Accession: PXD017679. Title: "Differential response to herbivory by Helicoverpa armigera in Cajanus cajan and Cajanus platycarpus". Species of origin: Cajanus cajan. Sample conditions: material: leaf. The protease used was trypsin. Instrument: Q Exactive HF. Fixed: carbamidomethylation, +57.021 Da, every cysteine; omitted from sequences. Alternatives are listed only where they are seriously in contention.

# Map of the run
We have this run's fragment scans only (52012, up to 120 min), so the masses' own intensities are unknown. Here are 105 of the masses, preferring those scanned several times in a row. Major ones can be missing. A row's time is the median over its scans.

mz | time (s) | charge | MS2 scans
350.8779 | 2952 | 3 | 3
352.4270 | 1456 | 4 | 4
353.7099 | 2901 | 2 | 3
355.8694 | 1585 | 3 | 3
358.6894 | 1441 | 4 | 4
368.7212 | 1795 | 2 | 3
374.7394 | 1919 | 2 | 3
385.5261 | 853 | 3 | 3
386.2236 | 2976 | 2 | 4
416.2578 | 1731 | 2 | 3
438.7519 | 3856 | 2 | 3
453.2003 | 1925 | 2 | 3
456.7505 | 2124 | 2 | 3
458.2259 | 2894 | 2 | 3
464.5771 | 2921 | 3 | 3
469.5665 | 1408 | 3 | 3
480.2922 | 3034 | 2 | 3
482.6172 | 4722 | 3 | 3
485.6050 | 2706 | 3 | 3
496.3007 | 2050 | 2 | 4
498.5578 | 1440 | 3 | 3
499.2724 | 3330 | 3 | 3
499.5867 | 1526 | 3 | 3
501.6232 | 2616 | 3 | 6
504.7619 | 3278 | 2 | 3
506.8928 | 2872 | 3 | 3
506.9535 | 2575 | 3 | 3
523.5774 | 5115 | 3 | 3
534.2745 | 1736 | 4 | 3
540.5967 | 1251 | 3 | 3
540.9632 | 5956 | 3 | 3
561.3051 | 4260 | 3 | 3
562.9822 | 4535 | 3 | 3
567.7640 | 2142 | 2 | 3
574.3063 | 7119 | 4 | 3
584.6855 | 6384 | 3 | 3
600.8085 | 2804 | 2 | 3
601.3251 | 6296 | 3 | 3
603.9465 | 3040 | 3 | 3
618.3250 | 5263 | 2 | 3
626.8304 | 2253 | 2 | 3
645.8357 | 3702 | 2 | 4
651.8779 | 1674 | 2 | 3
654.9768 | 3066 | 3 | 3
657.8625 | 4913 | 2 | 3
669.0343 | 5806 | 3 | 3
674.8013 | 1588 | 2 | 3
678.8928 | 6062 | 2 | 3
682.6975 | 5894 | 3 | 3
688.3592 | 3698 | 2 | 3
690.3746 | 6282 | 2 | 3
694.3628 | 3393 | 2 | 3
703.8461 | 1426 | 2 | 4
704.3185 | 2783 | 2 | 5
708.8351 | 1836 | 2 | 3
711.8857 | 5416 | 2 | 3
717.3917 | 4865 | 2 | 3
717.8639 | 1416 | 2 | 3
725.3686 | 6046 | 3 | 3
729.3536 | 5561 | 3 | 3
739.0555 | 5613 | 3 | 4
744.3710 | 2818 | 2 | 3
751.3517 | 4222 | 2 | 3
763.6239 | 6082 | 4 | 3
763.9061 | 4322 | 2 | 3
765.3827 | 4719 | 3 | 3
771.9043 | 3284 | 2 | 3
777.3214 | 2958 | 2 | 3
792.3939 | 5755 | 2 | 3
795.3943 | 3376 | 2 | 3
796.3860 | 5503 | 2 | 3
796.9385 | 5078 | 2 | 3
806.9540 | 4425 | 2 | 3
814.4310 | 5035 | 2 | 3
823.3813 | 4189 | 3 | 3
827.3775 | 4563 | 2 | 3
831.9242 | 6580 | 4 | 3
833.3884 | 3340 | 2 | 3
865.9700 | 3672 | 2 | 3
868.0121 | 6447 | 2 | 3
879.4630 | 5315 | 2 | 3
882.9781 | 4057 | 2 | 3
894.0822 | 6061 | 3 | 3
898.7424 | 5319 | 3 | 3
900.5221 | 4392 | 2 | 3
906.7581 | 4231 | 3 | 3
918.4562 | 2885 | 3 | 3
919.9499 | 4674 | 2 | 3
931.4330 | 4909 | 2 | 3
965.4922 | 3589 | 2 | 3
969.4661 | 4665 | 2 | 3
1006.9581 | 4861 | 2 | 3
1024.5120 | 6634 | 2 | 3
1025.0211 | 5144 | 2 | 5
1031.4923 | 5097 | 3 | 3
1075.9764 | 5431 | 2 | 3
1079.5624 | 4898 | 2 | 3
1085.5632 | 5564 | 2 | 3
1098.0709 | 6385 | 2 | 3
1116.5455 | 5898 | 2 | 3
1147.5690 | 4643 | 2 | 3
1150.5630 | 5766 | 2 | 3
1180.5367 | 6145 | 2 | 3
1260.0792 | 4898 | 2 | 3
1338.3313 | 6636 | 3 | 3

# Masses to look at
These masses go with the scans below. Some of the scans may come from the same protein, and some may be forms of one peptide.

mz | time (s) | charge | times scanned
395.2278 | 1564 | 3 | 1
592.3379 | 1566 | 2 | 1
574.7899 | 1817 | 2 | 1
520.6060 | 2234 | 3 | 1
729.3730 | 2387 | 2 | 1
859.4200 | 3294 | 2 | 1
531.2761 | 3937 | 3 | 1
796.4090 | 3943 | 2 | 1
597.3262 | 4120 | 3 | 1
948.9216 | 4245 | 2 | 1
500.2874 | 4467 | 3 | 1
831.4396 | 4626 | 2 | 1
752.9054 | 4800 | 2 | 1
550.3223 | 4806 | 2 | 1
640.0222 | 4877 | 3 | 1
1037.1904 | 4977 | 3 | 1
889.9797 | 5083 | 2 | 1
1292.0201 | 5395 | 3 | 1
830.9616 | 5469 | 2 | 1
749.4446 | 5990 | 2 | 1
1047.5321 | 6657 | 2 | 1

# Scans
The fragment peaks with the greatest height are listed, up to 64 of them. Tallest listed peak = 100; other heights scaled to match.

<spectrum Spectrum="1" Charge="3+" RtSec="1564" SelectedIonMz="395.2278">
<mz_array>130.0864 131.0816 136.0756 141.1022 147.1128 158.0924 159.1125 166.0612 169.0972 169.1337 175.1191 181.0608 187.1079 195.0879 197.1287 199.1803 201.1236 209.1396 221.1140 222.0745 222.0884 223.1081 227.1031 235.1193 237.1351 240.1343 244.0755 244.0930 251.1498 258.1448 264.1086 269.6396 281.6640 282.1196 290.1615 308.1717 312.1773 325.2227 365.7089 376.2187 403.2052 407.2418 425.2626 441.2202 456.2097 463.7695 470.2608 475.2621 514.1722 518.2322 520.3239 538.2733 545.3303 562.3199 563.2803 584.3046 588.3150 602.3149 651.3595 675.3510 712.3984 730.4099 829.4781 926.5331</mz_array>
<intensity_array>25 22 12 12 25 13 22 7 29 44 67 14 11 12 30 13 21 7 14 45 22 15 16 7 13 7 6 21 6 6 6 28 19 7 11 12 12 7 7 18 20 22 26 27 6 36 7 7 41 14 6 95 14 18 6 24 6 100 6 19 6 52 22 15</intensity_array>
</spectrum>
Marked peaks: 147.1128 y(1), 376.2187 y(3), 602.3149 y(5), 730.4099 y(6), 365.7089 y(6)²⁺, 829.4781 y(7), 926.5331 y(8), 463.7695 y(8)²⁺, 187.1079 b(2), 258.1448 b(3), 130.0864 y(1)-NH3, 584.3046 y(5)-H2O, 712.3984 y(6)-H2O, 169.0972 b(2)-H2O, 240.1343 b(3)-H2O, 159.1125 a(2), 325.2227 internal PVK, 456.2097 internal PETQ
Candidate sequences:
1. VSAPVKPETQK (very high, 99%)

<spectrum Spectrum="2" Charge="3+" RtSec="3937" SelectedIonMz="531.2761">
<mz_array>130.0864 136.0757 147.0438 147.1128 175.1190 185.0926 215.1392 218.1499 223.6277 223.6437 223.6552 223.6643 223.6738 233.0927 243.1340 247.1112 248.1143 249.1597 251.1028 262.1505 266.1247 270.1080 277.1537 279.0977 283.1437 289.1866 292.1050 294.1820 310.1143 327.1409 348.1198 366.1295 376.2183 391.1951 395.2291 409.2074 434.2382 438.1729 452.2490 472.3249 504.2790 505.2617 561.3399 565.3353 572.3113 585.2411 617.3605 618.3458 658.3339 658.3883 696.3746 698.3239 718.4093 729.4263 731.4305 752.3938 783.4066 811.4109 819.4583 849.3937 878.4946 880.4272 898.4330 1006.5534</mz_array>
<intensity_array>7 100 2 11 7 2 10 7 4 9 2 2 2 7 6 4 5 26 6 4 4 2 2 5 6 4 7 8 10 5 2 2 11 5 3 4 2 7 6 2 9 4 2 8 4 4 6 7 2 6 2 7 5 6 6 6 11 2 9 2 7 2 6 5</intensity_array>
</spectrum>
Marked peaks: 147.1128 y(1), 218.1499 y(2), 289.1866 y(3), 376.2183 y(4), 505.2617 y(5), 618.3458 y(6), 731.4305 y(7), 878.4946 y(8), 1006.5534 y(9), 572.3113 y(10)²⁺, 658.3339 y(12)²⁺, 277.1537 b(2), 130.0864 y(1)-NH3, 249.1597 a(2), 215.1392 internal LE-CO, 243.1340 internal LE, 266.1247 internal HQ, 310.1143 internal GDH, 438.1729 internal GDHQ, 136.0757 immonium Y
Candidate sequences:
1. YIGDHQFLLESAAK (very high, 99%)
Likely interfering peptide: YDSMLGTFK, charge 2, m/z 531.25; its peaks: 279.0977 b(2), 294.1820 y(2), 366.1295 b(3), 395.2291 y(3), 452.2490 y(4), 565.3353 y(5), 696.3746 y(6), 783.4066 y(7), 898.4330 y(8)

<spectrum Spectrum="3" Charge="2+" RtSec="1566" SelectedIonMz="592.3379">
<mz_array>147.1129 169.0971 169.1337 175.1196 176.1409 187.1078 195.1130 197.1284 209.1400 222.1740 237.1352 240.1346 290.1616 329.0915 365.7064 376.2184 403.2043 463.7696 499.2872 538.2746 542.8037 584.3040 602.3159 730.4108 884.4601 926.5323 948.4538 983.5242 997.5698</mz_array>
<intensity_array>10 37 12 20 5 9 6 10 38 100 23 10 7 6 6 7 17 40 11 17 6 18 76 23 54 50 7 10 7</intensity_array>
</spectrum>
Same neutral mass as scan 1, in a different charge state and at about the same time. Recurring here: scan 1's b(2), y(1), y(3), y(5), y(6), y(6)²⁺, y(8) and y(8)²⁺.
Marked peaks: 147.1129 y(1), 376.2184 y(3), 602.3159 y(5), 730.4108 y(6), 365.7064 y(6)²⁺, 926.5323 y(8), 463.7696 y(8)²⁺, 997.5698 y(9), 499.2872 y(9)²⁺, 542.8037 y(10)²⁺, 187.1078 b(2), 584.3040 y(5)-H2O, 169.0971 b(2)-H2O, 240.1346 b(3)-H2O, 169.1337 internal PV-CO, 197.1284 internal PV
Candidate sequences:
1. VSAPVKPETQK (very high, 99%)

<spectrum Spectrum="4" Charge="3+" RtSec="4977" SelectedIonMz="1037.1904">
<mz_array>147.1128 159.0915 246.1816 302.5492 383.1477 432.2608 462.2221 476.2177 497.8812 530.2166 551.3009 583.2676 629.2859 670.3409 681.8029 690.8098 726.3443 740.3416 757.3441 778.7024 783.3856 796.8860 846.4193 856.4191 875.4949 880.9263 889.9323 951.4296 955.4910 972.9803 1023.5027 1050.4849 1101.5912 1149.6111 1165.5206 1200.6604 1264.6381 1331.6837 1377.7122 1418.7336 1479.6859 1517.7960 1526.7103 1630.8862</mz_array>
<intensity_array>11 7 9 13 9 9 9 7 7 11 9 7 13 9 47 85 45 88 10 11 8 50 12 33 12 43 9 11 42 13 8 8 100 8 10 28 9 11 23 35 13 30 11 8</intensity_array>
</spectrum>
Marked peaks: 147.1128 y(1), 246.1816 y(2), 432.2608 y(3), 875.4949 y(7), 1101.5912 y(9), 551.3009 y(9)²⁺, 1200.6604 y(10), 1418.7336 y(12), 1517.7960 y(13), 1630.8862 y(14), 955.4910 y(26)³⁺, 383.1477 b(4), 530.2166 b(5), 629.2859 b(6), 757.3441 b(7), 951.4296 b(9), 476.2177 b(9)²⁺, 1050.4849 b(10), 1165.5206 b(11), 583.2676 b(11)²⁺, 690.8098 b(14)²⁺, 1479.6859 b(15), 740.3416 b(15)²⁺, 796.8860 b(16)²⁺, 846.4193 b(17)²⁺, 889.9323 b(18)²⁺, 681.8029 b(14)-H2O²⁺, 880.9263 b(18)-H2O²⁺, 670.3409 internal PEKDSL, 159.0915 immonium W
Candidate sequences:
1. MGGHFVQGHVDGTGVIVSMVPEKDSLWVK (very high, 99%)

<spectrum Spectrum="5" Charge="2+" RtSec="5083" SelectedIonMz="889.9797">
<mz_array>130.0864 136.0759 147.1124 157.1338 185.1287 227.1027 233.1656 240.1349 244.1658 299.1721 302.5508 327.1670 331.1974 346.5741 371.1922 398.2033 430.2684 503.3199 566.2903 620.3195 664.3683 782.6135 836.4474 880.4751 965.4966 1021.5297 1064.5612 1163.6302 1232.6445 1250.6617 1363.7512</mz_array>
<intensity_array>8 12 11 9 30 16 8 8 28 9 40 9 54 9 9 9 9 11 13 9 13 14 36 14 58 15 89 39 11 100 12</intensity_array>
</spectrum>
Marked peaks: 147.1124 y(1), 244.1658 y(2), 331.1974 y(3), 430.2684 y(4), 664.3683 y(6), 836.4474 y(8), 965.4966 y(9), 1064.5612 y(10), 1163.6302 y(11), 1250.6617 y(12), 1363.7512 y(13), 185.1287 b(2), 130.0864 y(1)-NH3, 1232.6445 y(12)-H2O, 398.2033 b(5)-H2O, 157.1338 a(2)
Candidate sequences:
1. LASSGLSVVEATSFVSPK (very high, 99%)

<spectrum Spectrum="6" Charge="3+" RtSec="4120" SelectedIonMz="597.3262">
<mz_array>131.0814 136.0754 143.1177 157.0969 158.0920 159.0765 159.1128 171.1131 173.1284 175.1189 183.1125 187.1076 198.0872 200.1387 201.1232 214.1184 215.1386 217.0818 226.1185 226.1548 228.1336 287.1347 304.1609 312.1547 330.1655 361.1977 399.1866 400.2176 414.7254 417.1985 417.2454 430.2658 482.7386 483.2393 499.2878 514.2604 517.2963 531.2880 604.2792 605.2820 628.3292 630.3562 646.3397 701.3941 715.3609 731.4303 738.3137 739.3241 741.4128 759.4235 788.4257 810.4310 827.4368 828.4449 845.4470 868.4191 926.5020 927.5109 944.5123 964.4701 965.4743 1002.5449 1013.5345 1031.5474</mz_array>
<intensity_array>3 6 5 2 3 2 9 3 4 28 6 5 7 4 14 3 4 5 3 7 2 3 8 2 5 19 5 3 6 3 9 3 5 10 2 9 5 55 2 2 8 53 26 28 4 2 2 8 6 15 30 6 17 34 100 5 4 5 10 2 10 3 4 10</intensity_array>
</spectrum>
Marked peaks: 175.1189 y(1), 304.1609 y(2), 417.2454 y(3), 531.2880 y(4), 630.3562 y(5), 701.3941 y(6), 788.4257 y(7), 845.4470 y(8), 944.5123 y(9), 1031.5474 y(10), 430.2658 b(4), 517.2963 b(5), 646.3397 b(6), 759.4235 b(7), 1002.5449 b(10), 158.0920 y(1)-NH3, 287.1347 y(2)-NH3, 400.2176 y(3)-NH3, 514.2604 y(4)-NH3, 827.4368 y(8)-H2O, 926.5020 y(9)-H2O, 1013.5345 y(10)-H2O, 499.2878 b(5)-H2O, 628.3292 b(6)-H2O, 741.4128 b(7)-H2O, 828.4449 b(8)-H2O, 414.7254 b(8)-H2O²⁺, 927.5109 b(9)-H2O, 731.4303 a(7), 131.0814 internal SA-CO, 143.1177 internal AV-CO, 157.0969 internal VG, 159.0765 internal SA, 159.1128 internal SV-CO, 171.1131 internal AV, 173.1284 internal SL-CO, 183.1125 internal SL-H2O, 187.1076 internal SV, 200.1387 internal NL-CO, 201.1232 internal SL, 214.1184 internal VN, 217.0818 internal SE, 228.1336 internal NL, 312.1547 internal LSE-H2O, 330.1655 internal LSE, 417.1985 internal SLSE
Candidate sequences:
1. KTSLSELSVGSAVNLER (very high, 99%)

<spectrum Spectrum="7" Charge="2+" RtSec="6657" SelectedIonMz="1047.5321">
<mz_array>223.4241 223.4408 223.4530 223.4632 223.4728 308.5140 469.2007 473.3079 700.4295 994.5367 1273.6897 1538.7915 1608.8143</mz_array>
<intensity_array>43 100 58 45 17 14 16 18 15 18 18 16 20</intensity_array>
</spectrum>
Marked peaks: 473.3079 y(5), 700.4295 y(7), 994.5367 y(9), 1608.8143 y(15), 469.2007 b(6)-NH3
Candidate sequences:
1. GASGNVATEDVVYMLNGLGVK (low, 60%)

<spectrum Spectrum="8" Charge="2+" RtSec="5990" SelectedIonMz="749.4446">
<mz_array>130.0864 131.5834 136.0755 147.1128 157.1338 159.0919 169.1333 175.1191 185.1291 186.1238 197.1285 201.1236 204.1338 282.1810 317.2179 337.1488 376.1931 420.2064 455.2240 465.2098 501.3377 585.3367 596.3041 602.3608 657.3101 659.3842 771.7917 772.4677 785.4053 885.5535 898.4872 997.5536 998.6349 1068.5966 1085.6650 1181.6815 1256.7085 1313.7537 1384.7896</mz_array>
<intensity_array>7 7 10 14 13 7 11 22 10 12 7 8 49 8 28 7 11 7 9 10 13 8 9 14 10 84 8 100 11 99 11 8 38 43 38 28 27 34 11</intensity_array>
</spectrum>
Marked peaks: 175.1191 y(1), 376.1931 y(3), 602.3608 y(5), 659.3842 y(6), 772.4677 y(7), 885.5535 y(8), 998.6349 y(9), 1085.6650 y(10), 1313.7537 y(13), 1384.7896 y(14), 185.1291 b(2), 585.3367 y(5)-NH3, 596.3041 b(7)-NH3, 157.1338 a(2), 201.1236 internal SL
Candidate sequences:
1. IAGGNSLLLGLINSR (very high, 99%)

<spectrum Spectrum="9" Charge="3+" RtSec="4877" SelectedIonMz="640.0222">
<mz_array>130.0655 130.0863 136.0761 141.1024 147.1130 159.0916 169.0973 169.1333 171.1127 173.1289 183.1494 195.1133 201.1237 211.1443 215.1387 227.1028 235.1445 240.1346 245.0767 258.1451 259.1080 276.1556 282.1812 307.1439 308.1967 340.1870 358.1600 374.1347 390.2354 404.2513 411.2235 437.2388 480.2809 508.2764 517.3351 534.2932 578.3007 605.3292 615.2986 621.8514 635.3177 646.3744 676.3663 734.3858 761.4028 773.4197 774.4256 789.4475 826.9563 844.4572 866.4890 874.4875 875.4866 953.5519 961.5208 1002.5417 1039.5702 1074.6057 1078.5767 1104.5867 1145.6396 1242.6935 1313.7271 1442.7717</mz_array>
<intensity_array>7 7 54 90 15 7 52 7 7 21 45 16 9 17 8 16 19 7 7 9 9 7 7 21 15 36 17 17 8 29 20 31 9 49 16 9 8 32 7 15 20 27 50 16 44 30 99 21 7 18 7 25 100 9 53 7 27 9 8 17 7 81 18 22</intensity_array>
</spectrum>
Marked peaks: 147.1130 y(1), 276.1556 y(2), 404.2513 y(3), 517.3351 y(4), 646.3744 y(5), 761.4028 y(6), 874.4875 y(7), 961.5208 y(8), 1074.6057 y(9), 1145.6396 y(10), 1242.6935 y(11), 621.8514 y(11)²⁺, 1313.7271 y(12), 1442.7717 y(13), 826.9563 y(15)²⁺, 875.4866 y(16)²⁺, 169.0973 b(2), 605.3292 b(6), 676.3663 b(7), 773.4197 b(8), 844.4572 b(9), 130.0863 y(1)-NH3, 258.1451 y(2)-H2O, 866.4890 y(16)-H2O²⁺, 141.1024 a(2), 173.1289 internal LS-CO, 183.1494 internal PI-CO, 195.1133 internal PP, 201.1237 internal LS, 211.1443 internal PI, 240.1346 internal APA, 245.0767 internal DE, 282.1812 internal PAL, 308.1967 internal PPI, 340.1870 internal PIE, 358.1600 internal LDE, 411.2235 internal PIEA, 437.2388 internal PPIE, 508.2764 internal PPIEA, 534.2932 internal PPPIE
Candidate sequences:
1. APPPIEAPALSLDELKEK (very high, 99%)

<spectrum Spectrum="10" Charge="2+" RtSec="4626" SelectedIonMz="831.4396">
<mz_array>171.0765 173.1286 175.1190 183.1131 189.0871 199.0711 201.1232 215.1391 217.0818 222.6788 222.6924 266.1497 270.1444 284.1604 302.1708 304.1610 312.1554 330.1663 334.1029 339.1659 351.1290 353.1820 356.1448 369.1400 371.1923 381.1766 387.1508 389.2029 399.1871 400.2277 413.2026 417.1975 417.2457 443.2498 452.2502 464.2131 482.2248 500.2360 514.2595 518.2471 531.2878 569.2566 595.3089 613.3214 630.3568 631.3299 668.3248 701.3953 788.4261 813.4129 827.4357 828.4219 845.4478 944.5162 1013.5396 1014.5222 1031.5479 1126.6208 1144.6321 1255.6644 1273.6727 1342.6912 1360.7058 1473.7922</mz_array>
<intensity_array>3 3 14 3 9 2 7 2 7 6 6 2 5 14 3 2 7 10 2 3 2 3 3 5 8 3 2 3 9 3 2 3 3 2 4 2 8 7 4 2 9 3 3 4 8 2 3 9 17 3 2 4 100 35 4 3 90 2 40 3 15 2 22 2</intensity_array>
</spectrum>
Relative to scan 6, the neutral mass is about 128.09 Da lighter. The peaks in common include scan 6's y(3), y(4), y(5), y(6), y(7), y(8), y(9) and y(10). Shifted by that mass: scan 6's b(4) to 302.1708 (b(3) here), b(5) to 389.2029 (b(4) here), b(6) to 518.2471 (b(5) here), b(7) to 631.3299 (b(6) here).
Marked peaks: 175.1190 y(1), 304.1610 y(2), 417.2457 y(3), 531.2878 y(4), 630.3568 y(5), 701.3953 y(6), 788.4261 y(7), 845.4478 y(8), 944.5162 y(9), 1031.5479 y(10), 1144.6321 y(11), 1273.6727 y(12), 1360.7058 y(13), 1473.7922 y(14), 189.0871 b(2), 302.1708 b(3), 389.2029 b(4), 518.2471 b(5), 631.3299 b(6), 514.2595 y(4)-NH3, 827.4357 y(8)-H2O, 828.4219 y(8)-NH3, 1013.5396 y(10)-H2O, 1126.6208 y(11)-H2O, 1255.6644 y(12)-H2O, 1342.6912 y(13)-H2O, 171.0765 b(2)-H2O, 284.1604 b(3)-H2O, 371.1923 b(4)-H2O, 500.2360 b(5)-H2O, 613.3214 b(6)-H2O, 173.1286 internal SL-CO, 183.1131 internal SL-H2O, 199.0711 internal SE-H2O, 201.1232 internal SL, 217.0818 internal SE, 312.1554 internal LSE-H2O, 330.1663 internal LSE, 417.1975 internal SLSE, 443.2498 internal LSEL
Candidate sequences:
1. TSLSELSVGSAVNLER (very high, 99%)

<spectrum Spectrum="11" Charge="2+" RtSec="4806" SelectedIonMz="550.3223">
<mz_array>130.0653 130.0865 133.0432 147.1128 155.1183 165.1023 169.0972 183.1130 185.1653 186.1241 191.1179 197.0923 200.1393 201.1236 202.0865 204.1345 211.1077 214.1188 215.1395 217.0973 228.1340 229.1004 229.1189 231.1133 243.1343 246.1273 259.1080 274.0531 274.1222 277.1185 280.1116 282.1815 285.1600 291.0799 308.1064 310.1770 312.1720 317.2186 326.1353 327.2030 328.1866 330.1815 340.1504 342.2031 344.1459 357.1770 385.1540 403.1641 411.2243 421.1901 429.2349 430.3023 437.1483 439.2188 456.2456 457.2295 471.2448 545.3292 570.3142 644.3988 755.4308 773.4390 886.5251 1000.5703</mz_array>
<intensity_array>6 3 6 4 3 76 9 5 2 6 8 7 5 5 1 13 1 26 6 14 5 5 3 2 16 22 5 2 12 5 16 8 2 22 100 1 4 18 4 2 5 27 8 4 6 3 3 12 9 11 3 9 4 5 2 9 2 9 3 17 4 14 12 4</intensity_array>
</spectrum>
Marked peaks: 147.1128 y(1), 204.1345 y(2), 317.2186 y(3), 430.3023 y(4), 545.3292 y(5), 644.3988 y(6), 773.4390 y(7), 886.5251 y(8), 1000.5703 y(9), 214.1188 b(2), 327.2030 b(3), 456.2456 b(4), 130.0865 y(1)-NH3, 755.4308 y(7)-H2O, 197.0923 b(2)-NH3, 310.1770 b(3)-NH3, 439.2188 b(4)-NH3, 186.1241 a(2), 326.1353 internal EVD-H2O, 328.1866 internal VDI, 342.2031 internal LEV, 344.1459 internal EVD, 357.1770 internal NLE, 457.2295 internal LEVD
Candidate sequences:
1. VNLEVDILGK (very high, 99%)

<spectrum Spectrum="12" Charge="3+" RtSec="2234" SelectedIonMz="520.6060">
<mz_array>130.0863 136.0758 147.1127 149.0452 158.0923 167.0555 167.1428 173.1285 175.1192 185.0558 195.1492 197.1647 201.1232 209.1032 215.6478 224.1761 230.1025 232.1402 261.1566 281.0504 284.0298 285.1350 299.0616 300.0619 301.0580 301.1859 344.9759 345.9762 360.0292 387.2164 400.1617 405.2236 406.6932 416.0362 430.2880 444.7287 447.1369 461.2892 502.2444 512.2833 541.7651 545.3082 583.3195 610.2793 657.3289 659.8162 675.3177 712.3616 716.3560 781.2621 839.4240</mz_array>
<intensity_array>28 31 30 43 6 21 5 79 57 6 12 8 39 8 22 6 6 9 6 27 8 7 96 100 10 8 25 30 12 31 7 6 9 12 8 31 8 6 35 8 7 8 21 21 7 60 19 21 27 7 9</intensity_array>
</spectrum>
Marked peaks: 175.1192 y(1), 430.2880 y(3), 215.6478 y(3)²⁺, 545.3082 y(4), 387.2164 y(6)²⁺, 444.7287 y(7)²⁺, 502.2444 y(8)²⁺, 610.2793 y(10)²⁺, 659.8162 y(11)²⁺, 716.3560 y(12)²⁺, 158.0923 y(1)-NH3, 657.3289 y(5)-NH3, 224.1761 b(2)-H2O, 447.1369 internal TDDD
Candidate sequences:
1. KLVTDDDVEDVRR (very high, 99%)

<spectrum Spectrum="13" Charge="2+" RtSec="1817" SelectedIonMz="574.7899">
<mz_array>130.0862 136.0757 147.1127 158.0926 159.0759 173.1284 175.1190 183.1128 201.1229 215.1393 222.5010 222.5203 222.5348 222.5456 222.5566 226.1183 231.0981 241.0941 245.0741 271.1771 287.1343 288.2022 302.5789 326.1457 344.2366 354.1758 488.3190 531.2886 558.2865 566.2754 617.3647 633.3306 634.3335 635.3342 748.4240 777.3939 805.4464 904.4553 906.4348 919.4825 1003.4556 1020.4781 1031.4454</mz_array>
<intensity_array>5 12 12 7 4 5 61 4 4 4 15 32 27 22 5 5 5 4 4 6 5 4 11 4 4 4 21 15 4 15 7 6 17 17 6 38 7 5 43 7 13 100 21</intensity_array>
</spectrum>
Marked peaks: 175.1190 y(1), 288.2022 y(2), 488.3190 y(4), 617.3647 y(5), 777.3939 y(6), 906.4348 y(7), 1020.4781 y(8), 158.0926 y(1)-NH3, 271.1771 y(2)-NH3, 1003.4556 y(8)-NH3, 226.1183 b(2)-NH3, 354.1758 b(3)-H2O, 566.2754 precursor-NH3²⁺, 173.1284 internal SI-CO, 183.1128 internal SI-H2O, 201.1229 internal SI
Candidate sequences:
1. KNECESIIR (very high, 99%)

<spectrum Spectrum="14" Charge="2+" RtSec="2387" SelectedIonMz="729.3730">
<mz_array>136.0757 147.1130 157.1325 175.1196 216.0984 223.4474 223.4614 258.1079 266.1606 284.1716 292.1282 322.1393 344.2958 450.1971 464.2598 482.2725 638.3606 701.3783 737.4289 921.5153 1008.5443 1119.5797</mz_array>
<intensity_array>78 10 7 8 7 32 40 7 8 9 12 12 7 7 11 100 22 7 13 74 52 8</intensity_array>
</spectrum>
Marked peaks: 147.1130 y(1), 284.1716 y(2), 482.2725 y(4), 638.3606 y(6), 737.4289 y(7), 921.5153 y(9), 1008.5443 y(10), 322.1393 b(3), 450.1971 b(4), 266.1606 y(2)-H2O, 464.2598 y(4)-H2O, 1119.5797 y(11)-NH3, 216.0984 internal QS, 292.1282 internal YQ, 136.0757 immonium Y
Candidate sequences:
1. TGYQSPSVGVPTHK (very high, 99%)

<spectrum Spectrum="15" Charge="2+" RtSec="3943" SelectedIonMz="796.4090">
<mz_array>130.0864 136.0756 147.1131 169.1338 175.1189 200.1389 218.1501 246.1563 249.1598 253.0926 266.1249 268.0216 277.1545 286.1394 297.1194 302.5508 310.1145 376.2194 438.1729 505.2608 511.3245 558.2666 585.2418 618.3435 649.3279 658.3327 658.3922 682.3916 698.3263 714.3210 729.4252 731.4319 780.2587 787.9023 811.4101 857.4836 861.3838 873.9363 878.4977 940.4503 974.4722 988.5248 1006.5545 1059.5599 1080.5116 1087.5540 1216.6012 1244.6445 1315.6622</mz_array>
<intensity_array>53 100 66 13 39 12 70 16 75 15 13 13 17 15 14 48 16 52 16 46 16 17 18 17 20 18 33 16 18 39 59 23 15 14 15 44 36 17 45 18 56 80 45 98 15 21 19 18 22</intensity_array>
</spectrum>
Same neutral mass as scan 2, in a different charge state and at about the same time. Recurring here: that scan's y(2), y(4), y(5), y(6), y(7), y(8), y(9) and y(12)²⁺.
Marked peaks: 147.1131 y(1), 218.1501 y(2), 376.2194 y(4), 505.2608 y(5), 618.3435 y(6), 731.4319 y(7), 878.4977 y(8), 1006.5545 y(9), 1315.6622 y(12), 658.3327 y(12)²⁺, 277.1545 b(2), 714.3210 b(6), 861.3838 b(7), 974.4722 b(8), 1087.5540 b(9), 1216.6012 b(10), 130.0864 y(1)-NH3, 200.1389 y(2)-H2O, 649.3279 y(12)-H2O²⁺, 249.1598 a(2), 787.9023 precursor-NH3²⁺, 253.0926 internal DH, 266.1249 internal HQ, 286.1394 internal IGD, 310.1145 internal GDH, 438.1729 internal GDHQ, 136.0756 immonium Y
Candidate sequences:
1. YIGDHQFLLESAAK (very high, 99%)
Likely interfering peptide: MSEGQAMQAGELIAR, charge 2, m/z 796.38; its peaks: 175.1189 y(1), 246.1563 y(2), 658.3922 y(6), 729.4252 y(7), 857.4836 y(8), 988.5248 y(9), 1059.5599 y(10), 1244.6445 y(12)

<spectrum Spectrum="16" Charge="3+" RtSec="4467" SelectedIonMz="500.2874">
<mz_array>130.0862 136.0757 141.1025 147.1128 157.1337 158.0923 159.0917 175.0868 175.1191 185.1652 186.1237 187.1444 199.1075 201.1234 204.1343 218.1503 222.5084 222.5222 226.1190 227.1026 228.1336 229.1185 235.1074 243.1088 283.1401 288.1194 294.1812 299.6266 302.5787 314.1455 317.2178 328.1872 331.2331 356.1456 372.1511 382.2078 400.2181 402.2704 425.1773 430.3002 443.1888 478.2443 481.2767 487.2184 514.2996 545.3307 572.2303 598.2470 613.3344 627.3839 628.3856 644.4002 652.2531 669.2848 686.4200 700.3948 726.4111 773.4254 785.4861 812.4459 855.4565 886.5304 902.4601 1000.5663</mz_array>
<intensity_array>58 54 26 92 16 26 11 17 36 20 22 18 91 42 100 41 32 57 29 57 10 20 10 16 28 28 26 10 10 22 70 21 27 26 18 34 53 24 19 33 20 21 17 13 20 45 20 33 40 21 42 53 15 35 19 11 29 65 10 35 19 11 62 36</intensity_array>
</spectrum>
Compared with scan 11, this peptide measures about 399.21 Da heavier. The peaks in common include that scan's y(1), y(2), y(3), y(4), y(5), y(6), y(8) and y(9). Moved by the same mass: scan 11's b(2) to 613.3344 (b(6) here), b(3) to 726.4111 (b(7) here), b(4) to 855.4565 (b(8) here).
Marked peaks: 147.1128 y(1), 204.1343 y(2), 317.2178 y(3), 430.3002 y(4), 545.3307 y(5), 644.4002 y(6), 886.5304 y(8), 1000.5663 y(9), 700.3948 y(13)²⁺, 400.2181 b(4), 613.3344 b(6), 726.4111 b(7), 855.4565 b(8), 130.0862 y(1)-NH3, 186.1237 y(2)-H2O, 382.2078 b(4)-H2O, 481.2767 b(5)-H2O, 328.1872 internal VDI
Candidate sequences:
1. VGDKVNLEVDILGK (very high, 99%)

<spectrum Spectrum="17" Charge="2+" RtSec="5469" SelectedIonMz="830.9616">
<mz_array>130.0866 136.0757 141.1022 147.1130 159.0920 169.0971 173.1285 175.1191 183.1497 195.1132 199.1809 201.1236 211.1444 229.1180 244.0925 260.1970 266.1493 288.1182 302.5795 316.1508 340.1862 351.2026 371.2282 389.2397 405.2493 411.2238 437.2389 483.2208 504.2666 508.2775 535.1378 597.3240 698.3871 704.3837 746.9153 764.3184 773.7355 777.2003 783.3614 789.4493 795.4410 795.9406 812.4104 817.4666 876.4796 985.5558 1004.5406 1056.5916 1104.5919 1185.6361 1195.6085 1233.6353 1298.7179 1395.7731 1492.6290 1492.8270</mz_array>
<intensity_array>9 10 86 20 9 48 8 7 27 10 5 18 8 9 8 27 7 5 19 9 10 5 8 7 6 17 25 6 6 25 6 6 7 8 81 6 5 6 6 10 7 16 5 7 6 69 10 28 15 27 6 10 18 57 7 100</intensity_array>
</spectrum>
Against scan 9, the neutral mass is about 257.14 Da lighter. Shared peaks include scan 9's b(2) and y(1). Shifted by that mass: scan 9's y(4) to 260.1970 (y(2) here), y(5) to 389.2397 (y(3) here), y(6) to 504.2666 (y(4) here), y(8) to 704.3837 (y(6) here), y(9) to 817.4666 (y(7) here).
Marked peaks: 147.1130 y(1), 260.1970 y(2), 389.2397 y(3), 504.2666 y(4), 704.3837 y(6), 817.4666 y(7), 985.5558 y(9), 1056.5916 y(10), 1185.6361 y(11), 1298.7179 y(12), 1395.7731 y(13), 698.3871 y(13)²⁺, 1492.8270 y(14), 746.9153 y(14)²⁺, 795.4410 y(15)²⁺, 169.0971 b(2), 266.1493 b(3), 130.0866 y(1)-NH3, 371.2282 y(3)-H2O, 141.1022 a(2), 173.1285 internal LS-CO, 183.1497 internal PI-CO, 195.1132 internal PP, 201.1236 internal LS, 211.1444 internal PI, 229.1180 internal LD, 316.1508 internal SLD, 340.1862 internal PIE, 405.2493 internal PPPI, 411.2238 internal PIEA, 437.2389 internal PPIE, 508.2775 internal PPIEA, 597.3240 internal PALSLD
Candidate sequences:
1. APPPIEAPALSLDELK (very high, 99%)

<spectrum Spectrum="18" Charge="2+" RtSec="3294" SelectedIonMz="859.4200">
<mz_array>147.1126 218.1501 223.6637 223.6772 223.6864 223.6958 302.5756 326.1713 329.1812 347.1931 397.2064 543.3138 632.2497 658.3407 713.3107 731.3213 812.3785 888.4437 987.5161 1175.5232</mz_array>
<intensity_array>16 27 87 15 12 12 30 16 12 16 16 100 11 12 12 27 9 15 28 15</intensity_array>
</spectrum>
Marked peaks: 147.1126 y(1), 218.1501 y(2), 347.1931 y(3), 543.3138 y(5), 658.3407 y(6), 888.4437 y(8), 987.5161 y(9), 632.2497 b(6), 731.3213 b(7), 1175.5232 b(11), 329.1812 y(3)-H2O, 713.3107 b(7)-H2O, 812.3785 b(8)-H2O, 326.1713 internal PVE, 397.2064 internal PVEA
Candidate sequences:
1. EGSKDDVVMVDPVEAK (very high, 99%)

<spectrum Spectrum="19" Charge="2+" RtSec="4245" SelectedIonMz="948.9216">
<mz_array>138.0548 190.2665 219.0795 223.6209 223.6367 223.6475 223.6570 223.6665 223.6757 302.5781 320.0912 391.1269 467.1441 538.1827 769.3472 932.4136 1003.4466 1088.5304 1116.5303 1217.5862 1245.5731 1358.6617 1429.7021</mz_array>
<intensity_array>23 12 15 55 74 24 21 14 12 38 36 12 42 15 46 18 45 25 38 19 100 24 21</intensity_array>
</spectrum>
Marked peaks: 467.1441 y(4), 538.1827 y(5), 769.3472 b(7), 932.4136 b(8), 1003.4466 b(9), 1116.5303 b(10), 1245.5731 b(11), 1358.6617 b(12), 1429.7021 b(13), 1088.5304 a(10), 1217.5862 a(11), 219.0795 internal AM[Oxidation], 320.0912 internal M[Oxidation]GD, 391.1269 internal AM[Oxidation]GD
Candidate sequences:
1. GPVERDDYALELAM[Oxidation]GDE isolated at M+1 (high, 90%)

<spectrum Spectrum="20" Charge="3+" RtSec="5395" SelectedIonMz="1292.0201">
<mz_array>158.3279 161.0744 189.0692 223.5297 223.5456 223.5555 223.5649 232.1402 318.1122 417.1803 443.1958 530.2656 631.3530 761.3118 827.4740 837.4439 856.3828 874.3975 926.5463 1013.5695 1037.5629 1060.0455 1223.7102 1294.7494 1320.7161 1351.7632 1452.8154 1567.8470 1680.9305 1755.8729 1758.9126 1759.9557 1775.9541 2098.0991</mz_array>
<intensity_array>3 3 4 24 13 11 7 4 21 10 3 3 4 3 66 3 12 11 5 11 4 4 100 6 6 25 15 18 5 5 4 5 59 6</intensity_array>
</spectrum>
Marked peaks: none made
Candidate sequences: unidentified

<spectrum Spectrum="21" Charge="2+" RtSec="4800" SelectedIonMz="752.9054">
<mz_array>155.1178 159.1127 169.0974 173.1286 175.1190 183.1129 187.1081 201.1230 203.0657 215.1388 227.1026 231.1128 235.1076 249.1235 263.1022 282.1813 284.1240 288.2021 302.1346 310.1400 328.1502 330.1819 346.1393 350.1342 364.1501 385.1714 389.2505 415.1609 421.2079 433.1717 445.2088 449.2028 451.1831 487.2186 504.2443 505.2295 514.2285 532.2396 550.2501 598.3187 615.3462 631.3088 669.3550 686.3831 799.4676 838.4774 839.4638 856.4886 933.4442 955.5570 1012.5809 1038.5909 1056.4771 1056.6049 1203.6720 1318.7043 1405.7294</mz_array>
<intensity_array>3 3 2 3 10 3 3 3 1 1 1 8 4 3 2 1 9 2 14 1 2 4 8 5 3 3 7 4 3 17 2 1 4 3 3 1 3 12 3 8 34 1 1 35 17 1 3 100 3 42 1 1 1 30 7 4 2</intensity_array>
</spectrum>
Marked peaks: 175.1190 y(1), 288.2021 y(2), 389.2505 y(3), 615.3462 y(5), 686.3831 y(6), 799.4676 y(7), 856.4886 y(8), 955.5570 y(9), 1056.6049 y(10), 1203.6720 y(11), 1318.7043 y(12), 1405.7294 y(13), 187.1081 b(2), 302.1346 b(3), 449.2028 b(4), 550.2501 b(5), 598.3187 y(5)-NH3, 669.3550 y(6)-NH3, 838.4774 y(8)-H2O, 839.4638 y(8)-NH3, 1038.5909 y(10)-H2O, 169.0974 b(2)-H2O, 284.1240 b(3)-H2O, 532.2396 b(5)-H2O, 631.3088 b(6)-H2O, 159.1127 a(2), 421.2079 a(4), 173.1286 internal TV-CO, 183.1129 internal TV-H2O, 201.1230 internal TV, 203.0657 internal SD, 215.1388 internal TL, 227.1026 internal PE, 231.1128 internal FT-H2O, 235.1076 internal DF-CO, 249.1235 internal FT, 263.1022 internal DF, 282.1813 internal LAP, 310.1400 internal PET-H2O, 328.1502 internal PET, 346.1393 internal DFT-H2O, 350.1342 internal SDF, 364.1501 internal DFT, 451.1831 internal SDFT
Candidate sequences:
1. VSDFTVGLAPETLR (very high, 99%)

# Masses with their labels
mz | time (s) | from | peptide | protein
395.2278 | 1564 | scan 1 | VSAPVKPETQK | Protein STRUBBELIG-RECEPTOR FAMILY 3 (A0A151U7X4)
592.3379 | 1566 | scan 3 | VSAPVKPETQK | Protein STRUBBELIG-RECEPTOR FAMILY 3 (A0A151U7X4)
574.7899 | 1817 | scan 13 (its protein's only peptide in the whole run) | KNECESIIR | Serine aminopeptidase S33 domain-containing protein (A0A151RMY1) (rests on one peptide)
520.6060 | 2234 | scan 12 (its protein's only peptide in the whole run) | KLVTDDDVEDVRR | non-specific serine/threonine protein kinase (A0A151U2W5) (rests on one peptide)
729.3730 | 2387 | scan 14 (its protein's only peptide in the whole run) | TGYQSPSVGVPTHK | Ferredoxin-2 (A0A151R0E4) (rests on one peptide)
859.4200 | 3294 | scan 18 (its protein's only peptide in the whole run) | EGSKDDVVMVDPVEAK | Uncharacterized protein (A0A151S9F4) (rests on one peptide)
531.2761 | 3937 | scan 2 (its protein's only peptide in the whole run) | YIGDHQFLLESAAK | Uncharacterized protein ywbO (A0A151UAZ8) (rests on one peptide)
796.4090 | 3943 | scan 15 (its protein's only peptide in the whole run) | YIGDHQFLLESAAK | Uncharacterized protein ywbO (A0A151UAZ8) (rests on one peptide)
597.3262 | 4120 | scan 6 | KTSLSELSVGSAVNLER | Riboflavin synthase (A0A151RPS1)
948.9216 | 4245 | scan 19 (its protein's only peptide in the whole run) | GPVERDDYALELAM[Oxidation]GDE isolated at M+1 | Ferredoxin-2 (A0A151R0E4) (rests on one peptide)
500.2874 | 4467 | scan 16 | VGDKVNLEVDILGK | Riboflavin synthase (A0A151RPS1)
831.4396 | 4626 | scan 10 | TSLSELSVGSAVNLER | Riboflavin synthase (A0A151RPS1)
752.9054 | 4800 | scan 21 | VSDFTVGLAPETLR | Riboflavin synthase (A0A151RPS1)
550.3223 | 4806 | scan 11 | VNLEVDILGK | Riboflavin synthase (A0A151RPS1)
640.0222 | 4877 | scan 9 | APPPIEAPALSLDELKEK | Protein STRUBBELIG-RECEPTOR FAMILY 3 (A0A151U7X4)
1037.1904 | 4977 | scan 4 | MGGHFVQGHVDGTGVIVSMVPEKDSLWVK | Riboflavin synthase (A0A151RPS1)
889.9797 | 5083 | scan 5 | LASSGLSVVEATSFVSPK | hydroxymethylglutaryl-CoA lyase (A0A151T0C4)
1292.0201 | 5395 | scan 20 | unassigned | -
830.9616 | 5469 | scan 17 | APPPIEAPALSLDELK | Protein STRUBBELIG-RECEPTOR FAMILY 3 (A0A151U7X4)
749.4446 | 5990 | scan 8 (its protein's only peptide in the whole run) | IAGGNSLLLGLINSR | Ribosome maturation factor rimM (A0A151UGW7) (rests on one peptide)
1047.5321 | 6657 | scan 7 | GASGNVATEDVVYMLNGLGVK (uncertain) | hydroxymethylglutaryl-CoA lyase (A0A151T0C4), if the peptide is right

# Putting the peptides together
- Scans 1, 3, 9 and 17: 3 peptides of Protein STRUBBELIG-RECEPTOR FAMILY 3 (KK1_008127, A0A151U7X4). These scans cover residues 39-67 of its 127 residues.
- Scans 4, 6, 10, 11, 16 and 21: 6 peptides of Riboflavin synthase (KK1_033962, A0A151RPS1). These scans cover residues 122-152, 160-188 and 243-256 of its 275 residues.
- Scans 14 and 19: 2 peptides of Ferredoxin-2 (KK1_042920, A0A151R0E4). These scans cover residues 38-51 and 166-182 of its 182 residues.